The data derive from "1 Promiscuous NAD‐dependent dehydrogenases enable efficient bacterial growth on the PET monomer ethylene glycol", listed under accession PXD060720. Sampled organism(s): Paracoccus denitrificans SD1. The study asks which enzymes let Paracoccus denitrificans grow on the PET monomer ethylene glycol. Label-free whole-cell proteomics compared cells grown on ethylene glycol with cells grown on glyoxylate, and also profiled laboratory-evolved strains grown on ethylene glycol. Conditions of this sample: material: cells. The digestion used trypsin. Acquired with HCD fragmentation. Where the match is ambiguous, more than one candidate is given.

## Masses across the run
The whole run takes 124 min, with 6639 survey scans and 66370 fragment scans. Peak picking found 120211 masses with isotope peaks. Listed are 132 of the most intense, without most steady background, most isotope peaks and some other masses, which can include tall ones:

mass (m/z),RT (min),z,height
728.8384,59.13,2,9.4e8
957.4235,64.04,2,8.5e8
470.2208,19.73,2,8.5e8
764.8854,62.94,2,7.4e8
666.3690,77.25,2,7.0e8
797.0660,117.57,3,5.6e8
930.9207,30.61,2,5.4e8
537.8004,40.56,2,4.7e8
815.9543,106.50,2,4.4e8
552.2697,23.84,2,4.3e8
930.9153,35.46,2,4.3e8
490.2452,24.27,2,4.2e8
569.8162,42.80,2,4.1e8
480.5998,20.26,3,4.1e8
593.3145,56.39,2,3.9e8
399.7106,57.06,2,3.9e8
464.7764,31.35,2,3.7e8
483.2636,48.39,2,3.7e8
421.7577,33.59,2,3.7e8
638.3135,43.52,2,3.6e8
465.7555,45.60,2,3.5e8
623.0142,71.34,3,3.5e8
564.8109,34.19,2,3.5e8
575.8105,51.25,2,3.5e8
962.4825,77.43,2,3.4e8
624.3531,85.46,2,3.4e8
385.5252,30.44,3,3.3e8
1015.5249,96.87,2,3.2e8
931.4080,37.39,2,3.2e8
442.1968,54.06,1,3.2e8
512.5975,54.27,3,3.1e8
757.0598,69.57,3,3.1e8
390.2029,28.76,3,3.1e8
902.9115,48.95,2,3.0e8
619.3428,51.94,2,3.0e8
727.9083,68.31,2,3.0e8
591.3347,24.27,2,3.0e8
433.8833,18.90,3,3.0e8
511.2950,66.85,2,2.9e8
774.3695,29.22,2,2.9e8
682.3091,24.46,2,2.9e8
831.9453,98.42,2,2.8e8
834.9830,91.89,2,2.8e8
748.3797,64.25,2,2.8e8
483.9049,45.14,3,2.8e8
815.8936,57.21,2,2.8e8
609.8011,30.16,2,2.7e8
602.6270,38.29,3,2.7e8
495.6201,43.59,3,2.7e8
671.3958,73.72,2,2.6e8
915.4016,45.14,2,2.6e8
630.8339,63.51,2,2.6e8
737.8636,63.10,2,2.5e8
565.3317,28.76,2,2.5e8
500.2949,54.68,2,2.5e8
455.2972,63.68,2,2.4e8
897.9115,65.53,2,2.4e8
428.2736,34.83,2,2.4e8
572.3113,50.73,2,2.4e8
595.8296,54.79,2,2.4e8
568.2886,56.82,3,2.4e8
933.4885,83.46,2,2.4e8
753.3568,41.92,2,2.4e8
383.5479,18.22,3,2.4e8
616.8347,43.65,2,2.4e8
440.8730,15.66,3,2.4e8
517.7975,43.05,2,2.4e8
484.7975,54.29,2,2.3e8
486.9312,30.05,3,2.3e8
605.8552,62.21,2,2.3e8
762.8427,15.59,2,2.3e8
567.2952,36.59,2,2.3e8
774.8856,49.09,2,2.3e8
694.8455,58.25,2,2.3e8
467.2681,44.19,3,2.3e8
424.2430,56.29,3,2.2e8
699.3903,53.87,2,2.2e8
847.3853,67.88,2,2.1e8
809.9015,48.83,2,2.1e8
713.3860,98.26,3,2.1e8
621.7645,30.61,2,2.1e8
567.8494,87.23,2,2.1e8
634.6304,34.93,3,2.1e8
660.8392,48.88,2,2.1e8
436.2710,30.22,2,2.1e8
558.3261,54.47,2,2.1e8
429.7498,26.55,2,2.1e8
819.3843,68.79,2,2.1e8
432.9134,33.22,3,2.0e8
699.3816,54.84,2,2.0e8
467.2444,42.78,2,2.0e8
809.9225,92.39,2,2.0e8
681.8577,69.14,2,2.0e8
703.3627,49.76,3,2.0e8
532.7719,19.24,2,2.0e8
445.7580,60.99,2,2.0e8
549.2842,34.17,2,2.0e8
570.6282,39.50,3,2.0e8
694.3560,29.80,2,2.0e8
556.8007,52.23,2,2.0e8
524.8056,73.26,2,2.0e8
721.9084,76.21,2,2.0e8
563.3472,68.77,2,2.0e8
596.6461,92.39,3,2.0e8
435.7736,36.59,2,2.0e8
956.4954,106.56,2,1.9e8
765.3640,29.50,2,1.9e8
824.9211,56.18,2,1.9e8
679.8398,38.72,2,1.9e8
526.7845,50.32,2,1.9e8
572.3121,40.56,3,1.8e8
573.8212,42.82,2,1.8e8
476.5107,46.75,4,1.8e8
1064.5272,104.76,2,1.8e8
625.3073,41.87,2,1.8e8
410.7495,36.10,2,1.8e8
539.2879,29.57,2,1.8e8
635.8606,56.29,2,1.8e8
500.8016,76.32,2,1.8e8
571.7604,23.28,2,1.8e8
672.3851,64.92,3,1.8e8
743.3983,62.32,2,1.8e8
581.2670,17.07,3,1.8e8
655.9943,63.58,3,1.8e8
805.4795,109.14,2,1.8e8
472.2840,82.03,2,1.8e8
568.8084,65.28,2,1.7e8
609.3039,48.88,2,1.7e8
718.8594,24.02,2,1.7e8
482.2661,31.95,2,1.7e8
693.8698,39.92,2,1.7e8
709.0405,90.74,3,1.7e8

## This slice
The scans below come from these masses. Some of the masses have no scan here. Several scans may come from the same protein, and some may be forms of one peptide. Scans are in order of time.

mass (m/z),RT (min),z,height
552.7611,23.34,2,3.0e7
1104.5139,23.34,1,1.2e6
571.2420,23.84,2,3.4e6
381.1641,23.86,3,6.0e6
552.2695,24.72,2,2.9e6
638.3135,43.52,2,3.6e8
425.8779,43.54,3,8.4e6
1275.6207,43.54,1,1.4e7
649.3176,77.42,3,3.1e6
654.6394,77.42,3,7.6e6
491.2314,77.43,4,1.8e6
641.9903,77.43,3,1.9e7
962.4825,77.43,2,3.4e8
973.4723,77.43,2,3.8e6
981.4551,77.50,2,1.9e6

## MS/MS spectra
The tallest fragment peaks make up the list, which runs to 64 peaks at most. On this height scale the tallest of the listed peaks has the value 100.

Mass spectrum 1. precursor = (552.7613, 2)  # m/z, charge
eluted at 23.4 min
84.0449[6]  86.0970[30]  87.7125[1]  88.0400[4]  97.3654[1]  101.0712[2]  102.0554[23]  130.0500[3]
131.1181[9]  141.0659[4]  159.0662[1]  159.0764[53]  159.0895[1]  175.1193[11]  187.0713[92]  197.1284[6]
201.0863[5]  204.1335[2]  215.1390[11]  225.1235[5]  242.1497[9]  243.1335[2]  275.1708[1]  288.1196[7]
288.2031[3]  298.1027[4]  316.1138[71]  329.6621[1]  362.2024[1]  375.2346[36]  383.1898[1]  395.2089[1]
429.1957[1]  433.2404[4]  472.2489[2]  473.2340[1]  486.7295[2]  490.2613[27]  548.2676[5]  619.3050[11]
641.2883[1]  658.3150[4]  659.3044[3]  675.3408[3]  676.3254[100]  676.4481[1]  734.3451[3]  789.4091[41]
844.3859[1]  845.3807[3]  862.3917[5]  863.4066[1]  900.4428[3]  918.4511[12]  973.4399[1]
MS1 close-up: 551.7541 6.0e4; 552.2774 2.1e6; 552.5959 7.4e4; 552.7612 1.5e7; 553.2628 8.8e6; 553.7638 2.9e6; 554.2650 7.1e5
Matched peaks: 175.12 (y1), 288.20 (y2), 375.23 (y3), 490.26 (y4), 619.31 (y5), 676.33 (y6), 789.41 (y7), 395.21 (y7++), 918.45 (y8), 187.07 (b2), 316.11 (b3), 429.20 (b4), 472.25 (y4-H2O), 473.23 (y4-NH3), 658.32 (y6-H2O), 659.30 (y6-NH3), 329.66 (y6-H2O++), 900.44 (y8-H2O), 298.10 (b3-H2O), 88.04 (a1), 159.08 (a2), 288.12 (a3), 201.09 (internal-AE), 215.14 (internal-EI-CO), 225.12 (internal-EI-H2O), 243.13 (internal-EI), 84.04 (immonium E-H2O), 86.10 (immonium L/I), 102.06 (immonium E)
Top candidate: DAEIGEN[Deamidated]SIR 99%
Protein: Elongation factor Tu (tuf1, A1B002)

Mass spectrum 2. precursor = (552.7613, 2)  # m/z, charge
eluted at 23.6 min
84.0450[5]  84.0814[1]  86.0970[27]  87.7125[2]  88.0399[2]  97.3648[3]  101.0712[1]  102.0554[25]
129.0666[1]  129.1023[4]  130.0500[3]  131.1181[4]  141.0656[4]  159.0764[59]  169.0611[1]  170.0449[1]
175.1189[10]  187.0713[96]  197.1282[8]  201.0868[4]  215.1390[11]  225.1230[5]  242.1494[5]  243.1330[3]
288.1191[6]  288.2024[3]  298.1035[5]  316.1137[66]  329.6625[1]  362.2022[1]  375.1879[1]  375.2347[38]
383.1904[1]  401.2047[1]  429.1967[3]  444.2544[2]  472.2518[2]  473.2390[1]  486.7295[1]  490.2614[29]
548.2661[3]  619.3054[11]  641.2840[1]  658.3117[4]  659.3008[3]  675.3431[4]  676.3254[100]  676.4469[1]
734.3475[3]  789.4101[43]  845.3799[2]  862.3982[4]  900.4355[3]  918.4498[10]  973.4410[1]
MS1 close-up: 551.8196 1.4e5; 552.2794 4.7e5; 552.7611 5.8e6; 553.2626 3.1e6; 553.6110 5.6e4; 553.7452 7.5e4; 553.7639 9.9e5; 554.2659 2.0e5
Same precursor as scan 1 and at about the same time. The peaks in common include that scan's y1, y2, y3, y4, y5, y6, y7 and y8.
Matched peaks: 175.12 (y1), 288.20 (y2), 375.23 (y3), 490.26 (y4), 619.31 (y5), 676.33 (y6), 789.41 (y7), 918.45 (y8), 187.07 (b2), 316.11 (b3), 429.20 (b4), 472.25 (y4-H2O), 473.24 (y4-NH3), 658.31 (y6-H2O), 659.30 (y6-NH3), 329.66 (y6-H2O++), 900.44 (y8-H2O), 486.73 (y9-NH3++), 169.06 (b2-H2O), 298.10 (b3-H2O), 88.04 (a1), 159.08 (a2), 288.12 (a3), 401.20 (a4), 201.09 (internal-AE), 215.14 (internal-EI-CO), 225.12 (internal-EI-H2O), 243.13 (internal-EI), 84.05 (immonium E-H2O), 86.10 (immonium L/I), 102.06 (immonium E)
Top candidate: DAEIGEN[Deamidated]SIR 99%
Protein: Elongation factor Tu (tuf1, A1B002)

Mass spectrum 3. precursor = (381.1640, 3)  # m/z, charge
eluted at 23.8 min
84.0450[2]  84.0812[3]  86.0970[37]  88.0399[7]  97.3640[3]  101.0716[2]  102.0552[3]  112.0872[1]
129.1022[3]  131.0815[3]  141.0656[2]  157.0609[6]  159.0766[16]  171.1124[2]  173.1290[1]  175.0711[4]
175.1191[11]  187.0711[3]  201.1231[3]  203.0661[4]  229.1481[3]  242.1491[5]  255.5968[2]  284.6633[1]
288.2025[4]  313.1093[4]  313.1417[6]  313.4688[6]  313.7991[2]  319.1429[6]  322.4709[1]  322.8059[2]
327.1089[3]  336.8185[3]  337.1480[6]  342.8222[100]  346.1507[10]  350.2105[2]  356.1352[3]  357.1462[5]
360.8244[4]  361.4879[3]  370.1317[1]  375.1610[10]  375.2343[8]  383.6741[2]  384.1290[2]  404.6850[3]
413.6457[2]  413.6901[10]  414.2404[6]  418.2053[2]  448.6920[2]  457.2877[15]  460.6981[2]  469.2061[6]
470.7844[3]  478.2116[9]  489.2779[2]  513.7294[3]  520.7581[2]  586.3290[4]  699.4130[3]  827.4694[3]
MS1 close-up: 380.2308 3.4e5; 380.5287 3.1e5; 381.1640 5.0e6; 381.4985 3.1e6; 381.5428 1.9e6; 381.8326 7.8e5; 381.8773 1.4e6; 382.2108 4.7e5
Relative to scan 1, this peptide measures about 36.96 Da heavier. Recurring here: that scan's b2, y1, y2 and y3. Moved by the same mass, divided by the ion's charge: scan 1's y7++ to 413.69.
Matched peaks: 175.12 (y1), 288.20 (y2), 375.23 (y3), 489.28 (y4), 357.15 (y6++), 413.69 (y7++), 478.21 (y8++), 319.14 (y8+++), 513.73 (y9++), 342.82 (y9+++), 187.07 (b2), 404.69 (y7-H2O++), 469.21 (y8-H2O++), 88.04 (a1), 159.08 (a2), 375.16 (prec-H2O+++), 84.05 (immonium E-H2O), 86.10 (immonium L/I), 102.06 (immonium E), 112.09 (immonium R-NH3)
Top candidate: DAEIGENSIR plus a calcium ion in place of two protons (+37.947 Da), site not determined 90%
Protein: Elongation factor Tu (tuf1, A1B002)

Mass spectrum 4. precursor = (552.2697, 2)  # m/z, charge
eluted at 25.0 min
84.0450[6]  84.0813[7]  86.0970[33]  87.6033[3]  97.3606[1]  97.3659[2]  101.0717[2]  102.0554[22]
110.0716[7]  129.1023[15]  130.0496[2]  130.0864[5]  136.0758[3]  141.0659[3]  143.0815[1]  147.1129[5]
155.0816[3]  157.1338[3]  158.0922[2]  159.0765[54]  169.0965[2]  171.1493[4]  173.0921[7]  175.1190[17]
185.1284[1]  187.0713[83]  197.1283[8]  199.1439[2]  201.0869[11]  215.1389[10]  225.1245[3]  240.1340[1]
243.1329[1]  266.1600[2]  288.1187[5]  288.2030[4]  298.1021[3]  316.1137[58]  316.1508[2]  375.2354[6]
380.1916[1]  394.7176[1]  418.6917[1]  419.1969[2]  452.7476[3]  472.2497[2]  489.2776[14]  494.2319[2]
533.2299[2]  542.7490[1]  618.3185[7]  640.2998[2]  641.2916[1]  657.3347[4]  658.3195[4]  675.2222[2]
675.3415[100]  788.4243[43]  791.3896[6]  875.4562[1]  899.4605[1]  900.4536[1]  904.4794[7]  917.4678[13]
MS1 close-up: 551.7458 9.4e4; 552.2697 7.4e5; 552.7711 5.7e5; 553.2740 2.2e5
Against scan 1, the neutral mass is about 0.98 Da lighter. Recurring here: that scan's b2, b3, y1, y2 and y3. Moved by the same mass, divided by the ion's charge: scan 1's y4 to 489.28, y5 to 618.32, y6 to 675.34, y7 to 788.42, y7++ to 394.72.
Matched peaks: 175.12 (y1), 288.20 (y2), 375.24 (y3), 489.28 (y4), 618.32 (y5), 675.34 (y6), 788.42 (y7), 394.72 (y7++), 917.47 (y8), 187.07 (b2), 316.11 (b3), 158.09 (y1-NH3), 472.25 (y4-NH3), 657.33 (y6-H2O), 658.32 (y6-NH3), 899.46 (y8-H2O), 298.10 (b3-H2O), 159.08 (a2), 288.12 (a3), 173.09 (internal-AE-CO), 201.09 (internal-AE), 215.14 (internal-EI-CO), 225.12 (internal-EI-H2O), 243.13 (internal-EI), 84.05 (immonium E-H2O), 86.10 (immonium L/I), 102.06 (immonium E)
Top candidate: DAEIGENSIR 99%
Protein: Elongation factor Tu (tuf1, A1B002)

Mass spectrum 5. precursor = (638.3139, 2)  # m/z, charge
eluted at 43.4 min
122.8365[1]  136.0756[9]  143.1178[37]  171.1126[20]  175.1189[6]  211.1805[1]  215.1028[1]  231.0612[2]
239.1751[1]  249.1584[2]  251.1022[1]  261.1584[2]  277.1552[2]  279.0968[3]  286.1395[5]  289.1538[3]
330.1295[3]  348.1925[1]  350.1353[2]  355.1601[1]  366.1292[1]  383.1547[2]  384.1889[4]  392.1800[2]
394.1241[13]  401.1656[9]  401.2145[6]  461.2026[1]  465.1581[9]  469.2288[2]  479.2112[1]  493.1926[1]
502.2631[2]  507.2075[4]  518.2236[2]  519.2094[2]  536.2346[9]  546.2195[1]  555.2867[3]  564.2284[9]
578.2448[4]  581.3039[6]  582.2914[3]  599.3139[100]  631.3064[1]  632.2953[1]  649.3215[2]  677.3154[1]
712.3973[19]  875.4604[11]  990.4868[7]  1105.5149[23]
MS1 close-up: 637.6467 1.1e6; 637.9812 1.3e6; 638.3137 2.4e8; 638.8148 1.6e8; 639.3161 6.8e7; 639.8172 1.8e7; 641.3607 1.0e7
Matched peaks: 175.12 (y1), 401.21 (y3), 502.26 (y4), 599.31 (y5), 712.40 (y6), 875.46 (y7), 990.49 (y8), 1105.51 (y9), 171.11 (b2), 286.14 (b3), 401.17 (b4), 564.23 (b5), 677.32 (b6), 384.19 (y3-NH3), 581.30 (y5-H2O), 582.29 (y5-NH3), 348.19 (y6-NH3++), 383.15 (b4-H2O), 546.22 (b5-H2O), 143.12 (a2), 536.23 (a5), 649.32 (a6), 215.10 (internal-VD), 231.06 (internal-DD), 249.16 (internal-YI-CO), 251.10 (internal-DY-CO), 277.16 (internal-YI), 279.10 (internal-DY), 330.13 (internal-VDD), 392.18 (internal-DYI), 394.12 (internal-DDY), 493.19 (internal-VDDY), 507.21 (internal-DDYI), 136.08 (immonium Y)
Top candidate: AVDDYIPTPER 99%
Protein: Elongation factor Tu (tuf1, A1B002)

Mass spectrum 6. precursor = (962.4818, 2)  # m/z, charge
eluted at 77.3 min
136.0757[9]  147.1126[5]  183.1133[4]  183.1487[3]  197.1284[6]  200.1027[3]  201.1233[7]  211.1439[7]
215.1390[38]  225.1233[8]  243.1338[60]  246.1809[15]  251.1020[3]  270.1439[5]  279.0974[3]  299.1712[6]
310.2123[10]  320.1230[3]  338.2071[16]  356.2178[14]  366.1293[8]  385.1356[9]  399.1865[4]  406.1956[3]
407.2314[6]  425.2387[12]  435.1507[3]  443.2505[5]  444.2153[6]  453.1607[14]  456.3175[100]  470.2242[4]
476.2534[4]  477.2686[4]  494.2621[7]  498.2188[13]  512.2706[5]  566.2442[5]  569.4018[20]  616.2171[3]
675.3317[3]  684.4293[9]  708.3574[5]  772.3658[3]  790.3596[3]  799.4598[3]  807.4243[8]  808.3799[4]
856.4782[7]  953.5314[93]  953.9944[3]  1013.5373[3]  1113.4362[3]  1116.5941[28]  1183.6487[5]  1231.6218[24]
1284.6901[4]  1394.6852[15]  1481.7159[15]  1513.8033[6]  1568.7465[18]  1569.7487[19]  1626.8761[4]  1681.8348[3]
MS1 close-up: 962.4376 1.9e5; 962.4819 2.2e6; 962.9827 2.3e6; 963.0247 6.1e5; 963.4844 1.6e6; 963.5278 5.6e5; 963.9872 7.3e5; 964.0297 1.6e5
Matched peaks: 147.11 (y1), 246.18 (y2), 456.32 (y4), 569.40 (y5), 684.43 (y6), 799.46 (y7), 856.48 (y8), 953.53 (y9), 477.27 (y9++), 1116.59 (y10), 1231.62 (y11), 1394.69 (y12), 1481.72 (y13), 1568.75 (y14), 1681.83 (y15), 243.13 (b2), 356.22 (b3), 443.25 (b4), 808.38 (b7), 225.12 (b2-H2O), 338.21 (b3-H2O), 425.24 (b4-H2O), 512.27 (b5-H2O), 675.33 (b6-H2O), 790.36 (b7-H2O), 215.14 (a2), 183.11 (internal-LS-H2O), 183.15 (internal-IP-CO), 201.12 (internal-LS), 211.14 (internal-IP), 251.10 (internal-SY), 279.10 (internal-YD), 310.21 (internal-PIV), 366.13 (internal-SYD), 385.14 (internal-PGDD), 453.16 (internal-SSYD), 498.22 (internal-PGDDI), 136.08 (immonium Y), 1569.75 (y14 iso1)
Top candidate: ELLSSYDYPGDDIPIVK 99%
Protein: Elongation factor Tu (tuf1, A1B002)

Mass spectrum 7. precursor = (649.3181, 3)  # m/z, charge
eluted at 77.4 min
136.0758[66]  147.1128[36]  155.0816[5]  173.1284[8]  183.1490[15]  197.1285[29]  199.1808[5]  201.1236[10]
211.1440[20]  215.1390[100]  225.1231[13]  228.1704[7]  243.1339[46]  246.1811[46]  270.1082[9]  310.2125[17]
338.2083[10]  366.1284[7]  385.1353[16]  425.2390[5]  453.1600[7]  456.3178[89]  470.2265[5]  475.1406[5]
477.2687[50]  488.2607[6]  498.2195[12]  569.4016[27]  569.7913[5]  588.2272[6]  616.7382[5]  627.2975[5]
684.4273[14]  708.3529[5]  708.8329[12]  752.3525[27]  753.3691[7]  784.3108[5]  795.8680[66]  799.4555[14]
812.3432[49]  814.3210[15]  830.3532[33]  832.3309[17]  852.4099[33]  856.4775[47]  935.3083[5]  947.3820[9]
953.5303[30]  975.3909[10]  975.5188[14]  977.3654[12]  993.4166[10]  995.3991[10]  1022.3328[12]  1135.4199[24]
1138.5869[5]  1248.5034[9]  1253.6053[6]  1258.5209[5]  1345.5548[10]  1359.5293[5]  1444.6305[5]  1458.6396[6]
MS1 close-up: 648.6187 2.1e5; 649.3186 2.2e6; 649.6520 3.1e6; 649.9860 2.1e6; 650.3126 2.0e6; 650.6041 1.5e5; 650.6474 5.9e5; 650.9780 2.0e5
Against scan 6, this peptide measures about 21.98 Da heavier. Shared peaks include that scan's y2, y4, y5, y6, y7, y8, y9 and y9++. Moved by the same mass: scan 6's b7 to 830.35, y11 to 1253.61.
Matched peaks: 147.11 (y1), 246.18 (y2), 456.32 (y4), 569.40 (y5), 684.43 (y6), 799.46 (y7), 856.48 (y8), 953.53 (y9), 477.27 (y9++), 1253.61 (y11), 708.83 (y12++), 752.35 (y13++), 795.87 (y14++), 852.41 (y15++), 243.13 (b2), 830.35 (b7), 993.42 (b8), 228.17 (y2-H2O), 225.12 (b2-H2O), 338.21 (b3-H2O), 425.24 (b4-H2O), 812.34 (b7-H2O), 1359.53 (b12-H2O), 215.14 (a2), 155.08 (internal-PG), 173.13 (internal-LS-CO), 183.15 (internal-IP-CO), 201.12 (internal-LS), 211.14 (internal-IP), 270.11 (internal-PGD), 310.21 (internal-PIV), 385.14 (internal-PGDD), 475.14 (internal-SSYD[Cation:Na]), 498.22 (internal-PGDDI), 136.08 (immonium Y)
Top candidate: ELLSSYDYPGDDIPIVK, carrying a sodium ion in place of a proton (+21.982 Da) at an undetermined site 90%
Protein: Elongation factor Tu (tuf1, A1B002)

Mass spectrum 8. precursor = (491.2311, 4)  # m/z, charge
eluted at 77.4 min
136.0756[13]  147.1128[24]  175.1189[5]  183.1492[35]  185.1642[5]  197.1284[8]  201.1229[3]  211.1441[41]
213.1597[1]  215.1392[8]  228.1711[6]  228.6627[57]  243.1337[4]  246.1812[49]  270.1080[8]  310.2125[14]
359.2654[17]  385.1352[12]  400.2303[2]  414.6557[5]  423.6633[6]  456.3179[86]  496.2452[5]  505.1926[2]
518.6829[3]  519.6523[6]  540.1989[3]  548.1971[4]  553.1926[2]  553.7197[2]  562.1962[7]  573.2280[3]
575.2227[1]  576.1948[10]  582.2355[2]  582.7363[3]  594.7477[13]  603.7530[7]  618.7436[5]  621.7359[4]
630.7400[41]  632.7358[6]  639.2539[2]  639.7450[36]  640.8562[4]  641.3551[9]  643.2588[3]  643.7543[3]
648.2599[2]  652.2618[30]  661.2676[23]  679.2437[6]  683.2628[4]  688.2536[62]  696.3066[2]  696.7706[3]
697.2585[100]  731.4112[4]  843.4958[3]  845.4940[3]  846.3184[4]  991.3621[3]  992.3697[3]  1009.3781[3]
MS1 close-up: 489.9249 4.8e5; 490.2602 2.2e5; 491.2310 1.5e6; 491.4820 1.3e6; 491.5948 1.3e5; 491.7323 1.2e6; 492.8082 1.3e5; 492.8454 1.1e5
Relative to scan 6, the neutral mass is about 37.95 Da heavier. The peaks in common include scan 6's b2, y1, y2 and y4. Shifted by that mass: that scan's b7 to 846.32.
Matched peaks: 147.11 (y1), 246.18 (y2), 359.27 (y3), 456.32 (y4), 228.66 (y4++), 400.23 (y7++), 243.13 (b2), 846.32 (b7), 1009.38 (b8), 228.17 (y2-H2O), 215.14 (a2), 270.11 (internal-PGD), 310.21 (internal-PIV), 385.14 (internal-PGDD), 136.08 (immonium Y)
Top candidate: ELLSSYDYPGDDIPIVK plus a calcium ion in place of two protons (+37.947 Da), site not determined 90%
Protein: Elongation factor Tu (tuf1, A1B002)

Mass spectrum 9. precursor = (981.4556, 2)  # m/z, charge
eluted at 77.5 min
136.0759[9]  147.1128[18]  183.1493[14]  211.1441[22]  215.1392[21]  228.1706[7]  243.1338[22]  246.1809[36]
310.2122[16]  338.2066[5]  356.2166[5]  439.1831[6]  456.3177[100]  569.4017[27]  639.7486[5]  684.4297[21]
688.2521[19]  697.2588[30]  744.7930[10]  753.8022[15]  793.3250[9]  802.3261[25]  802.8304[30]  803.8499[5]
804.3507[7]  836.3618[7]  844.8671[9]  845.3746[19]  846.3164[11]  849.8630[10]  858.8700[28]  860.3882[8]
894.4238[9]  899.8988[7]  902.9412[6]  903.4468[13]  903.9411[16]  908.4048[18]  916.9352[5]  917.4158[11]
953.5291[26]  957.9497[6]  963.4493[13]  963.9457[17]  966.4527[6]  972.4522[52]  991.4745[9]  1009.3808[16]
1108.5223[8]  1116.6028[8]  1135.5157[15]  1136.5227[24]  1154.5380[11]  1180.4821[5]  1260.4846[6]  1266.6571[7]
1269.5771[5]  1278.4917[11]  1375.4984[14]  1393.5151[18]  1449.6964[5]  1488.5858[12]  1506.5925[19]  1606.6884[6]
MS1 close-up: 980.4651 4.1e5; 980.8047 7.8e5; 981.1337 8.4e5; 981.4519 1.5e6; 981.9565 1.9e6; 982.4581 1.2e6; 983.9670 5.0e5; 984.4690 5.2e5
Same neutral mass as scan 8, in a different charge state and at about the same time. Recurring here: that scan's b2, b7, b8, y1, y2 and y4.
Matched peaks: 147.11 (y1), 246.18 (y2), 456.32 (y4), 569.40 (y5), 684.43 (y6), 953.53 (y9), 1116.60 (y10), 1269.58 (y11), 1606.69 (y14), 803.85 (y14++), 860.39 (y15++), 916.94 (y16++), 243.13 (b2), 356.22 (b3), 846.32 (b7), 1009.38 (b8), 1278.49 (b11), 1393.52 (b12), 1506.59 (b13), 228.17 (y2-H2O), 338.21 (b3-H2O), 1375.50 (b12-H2O), 1488.59 (b13-H2O), 215.14 (a2), 972.45 (prec-H2O++), 183.15 (internal-IP-CO), 211.14 (internal-IP), 310.21 (internal-PIV), 136.08 (immonium Y), 804.35 (y14++ iso1)
Top candidate: ELLSSYDYPGDDIPIVK plus a calcium ion in place of two protons (+37.947 Da), site not determined 90%
Protein: Elongation factor Tu (tuf1, A1B002)

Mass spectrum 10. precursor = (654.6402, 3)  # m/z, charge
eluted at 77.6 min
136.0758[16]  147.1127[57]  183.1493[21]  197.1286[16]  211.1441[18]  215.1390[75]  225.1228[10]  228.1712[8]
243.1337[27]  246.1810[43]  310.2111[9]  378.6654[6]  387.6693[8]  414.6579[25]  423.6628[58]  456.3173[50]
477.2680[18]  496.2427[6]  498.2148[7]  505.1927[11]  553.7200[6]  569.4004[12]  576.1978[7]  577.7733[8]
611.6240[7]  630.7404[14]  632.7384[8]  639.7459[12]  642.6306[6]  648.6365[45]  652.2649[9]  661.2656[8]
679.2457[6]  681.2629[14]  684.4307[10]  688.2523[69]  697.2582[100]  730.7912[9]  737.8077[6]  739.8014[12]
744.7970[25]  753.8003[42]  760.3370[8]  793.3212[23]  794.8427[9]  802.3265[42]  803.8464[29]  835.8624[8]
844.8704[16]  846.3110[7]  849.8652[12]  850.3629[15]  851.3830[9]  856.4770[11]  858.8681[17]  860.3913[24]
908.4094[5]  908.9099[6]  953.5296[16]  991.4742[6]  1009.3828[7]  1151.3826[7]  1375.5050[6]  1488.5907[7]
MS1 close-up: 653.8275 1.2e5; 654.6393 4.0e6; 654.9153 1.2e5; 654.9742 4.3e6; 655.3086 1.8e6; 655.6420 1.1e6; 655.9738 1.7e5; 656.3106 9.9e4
Same neutral mass as scan 9, in a different charge state and at about the same time. Shared peaks include scan 9's y1, y2, y4, y5, y6, y9, y14++ and y15++.
Matched peaks: 147.11 (y1), 246.18 (y2), 456.32 (y4), 569.40 (y5), 684.43 (y6), 856.48 (y8), 953.53 (y9), 477.27 (y9++), 760.34 (y13++), 803.85 (y14++), 860.39 (y15++), 611.62 (y16+++), 243.13 (b2), 846.31 (b7), 1009.38 (b8), 228.17 (y2-H2O), 794.84 (y14-H2O++), 851.38 (y15-H2O++), 225.12 (b2-H2O), 1375.51 (b12-H2O), 1488.59 (b13-H2O), 215.14 (a2), 648.64 (prec-H2O+++), 183.15 (internal-IP-CO), 211.14 (internal-IP), 310.21 (internal-PIV), 136.08 (immonium Y)
Top candidate: ELLSSYDYPGDDIPIVK plus a calcium ion in place of two protons (+37.947 Da), site not determined 90%
Protein: Elongation factor Tu (tuf1, A1B002)

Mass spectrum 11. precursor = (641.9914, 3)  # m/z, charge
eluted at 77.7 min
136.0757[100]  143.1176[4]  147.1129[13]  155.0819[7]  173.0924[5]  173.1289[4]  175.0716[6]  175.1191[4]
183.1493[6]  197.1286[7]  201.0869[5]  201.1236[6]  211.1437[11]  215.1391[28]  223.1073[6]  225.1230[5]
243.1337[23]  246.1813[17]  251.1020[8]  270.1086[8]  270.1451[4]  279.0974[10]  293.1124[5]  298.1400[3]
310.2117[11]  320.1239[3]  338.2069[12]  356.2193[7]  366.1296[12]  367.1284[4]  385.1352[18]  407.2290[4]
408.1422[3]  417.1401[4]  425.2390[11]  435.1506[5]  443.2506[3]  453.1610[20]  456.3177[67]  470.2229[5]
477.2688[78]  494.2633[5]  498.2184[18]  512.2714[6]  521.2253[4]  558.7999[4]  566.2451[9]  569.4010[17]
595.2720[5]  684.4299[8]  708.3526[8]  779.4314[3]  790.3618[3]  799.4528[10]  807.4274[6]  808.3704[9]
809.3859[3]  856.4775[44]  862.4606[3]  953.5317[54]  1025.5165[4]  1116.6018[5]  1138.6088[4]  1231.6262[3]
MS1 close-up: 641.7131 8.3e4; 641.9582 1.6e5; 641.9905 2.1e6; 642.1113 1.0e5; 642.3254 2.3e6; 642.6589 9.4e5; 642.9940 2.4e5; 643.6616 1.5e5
Same neutral mass as scan 6, in a different charge state and at about the same time. The peaks in common include scan 6's y5, y6, y7, y8, y9, y9++, y10 and y11.
Matched peaks: 147.11 (y1), 246.18 (y2), 456.32 (y4), 569.40 (y5), 684.43 (y6), 799.45 (y7), 856.48 (y8), 953.53 (y9), 477.27 (y9++), 1116.60 (y10), 558.80 (y10++), 1231.63 (y11), 243.13 (b2), 356.22 (b3), 443.25 (b4), 808.37 (b7), 225.12 (b2-H2O), 338.21 (b3-H2O), 425.24 (b4-H2O), 512.27 (b5-H2O), 790.36 (b7-H2O), 215.14 (a2), 155.08 (internal-PG), 173.13 (internal-LS-CO), 175.07 (internal-SS), 183.15 (internal-IP-CO), 201.12 (internal-LS), 211.14 (internal-IP), 223.11 (internal-SY-CO), 251.10 (internal-SY), 270.11 (internal-PGD), 279.10 (internal-YD), 310.21 (internal-PIV), 366.13 (internal-SYD), 385.14 (internal-PGDD), 453.16 (internal-SSYD), 498.22 (internal-PGDDI), 595.27 (internal-PGDDIP), 136.08 (immonium Y)
Top candidate: ELLSSYDYPGDDIPIVK 99%
Protein: Elongation factor Tu (tuf1, A1B002)

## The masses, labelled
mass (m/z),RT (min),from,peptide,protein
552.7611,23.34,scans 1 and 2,DAEIGEN[Deamidated]SIR,tuf1
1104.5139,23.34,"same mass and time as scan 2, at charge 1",DAEIGEN[Deamidated]SIR,tuf1
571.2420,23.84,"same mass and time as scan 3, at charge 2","DAEIGENSIR and a calcium ion in place of two protons (+37.947 Da), position not fixed by the fragments",tuf1
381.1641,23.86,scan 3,DAEIGENSIR + a calcium ion in place of two protons (+37.947 Da) (site open),tuf1
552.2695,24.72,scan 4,DAEIGENSIR,tuf1
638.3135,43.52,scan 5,AVDDYIPTPER,tuf1
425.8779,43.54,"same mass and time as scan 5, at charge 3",AVDDYIPTPER,tuf1
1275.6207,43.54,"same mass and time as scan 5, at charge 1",AVDDYIPTPER,tuf1
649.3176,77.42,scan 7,"ELLSSYDYPGDDIPIVK, carrying a sodium ion in place of a proton (+21.982 Da) at an undetermined site",tuf1
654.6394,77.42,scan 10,"ELLSSYDYPGDDIPIVK, carrying a calcium ion in place of two protons (+37.947 Da) at an undetermined site",tuf1
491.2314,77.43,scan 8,"ELLSSYDYPGDDIPIVK plus a calcium ion in place of two protons (+37.947 Da), site not determined",tuf1
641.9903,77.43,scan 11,ELLSSYDYPGDDIPIVK,tuf1
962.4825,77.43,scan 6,ELLSSYDYPGDDIPIVK,tuf1
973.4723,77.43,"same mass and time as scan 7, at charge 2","ELLSSYDYPGDDIPIVK and a sodium ion in place of a proton (+21.982 Da), position not fixed by the fragments",tuf1
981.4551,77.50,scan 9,ELLSSYDYPGDDIPIVK with a calcium ion in place of two protons (+37.947 Da) (unlocalised),tuf1

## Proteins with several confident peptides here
- Scans 1, 2, 3, 4, 5, 6, 7, 8, 9, 10 and 11: 3 peptides of Elongation factor Tu (tuf1, A1B002). These scans cover residues 151-167, 178-187 and 192-202 of its 391 residues.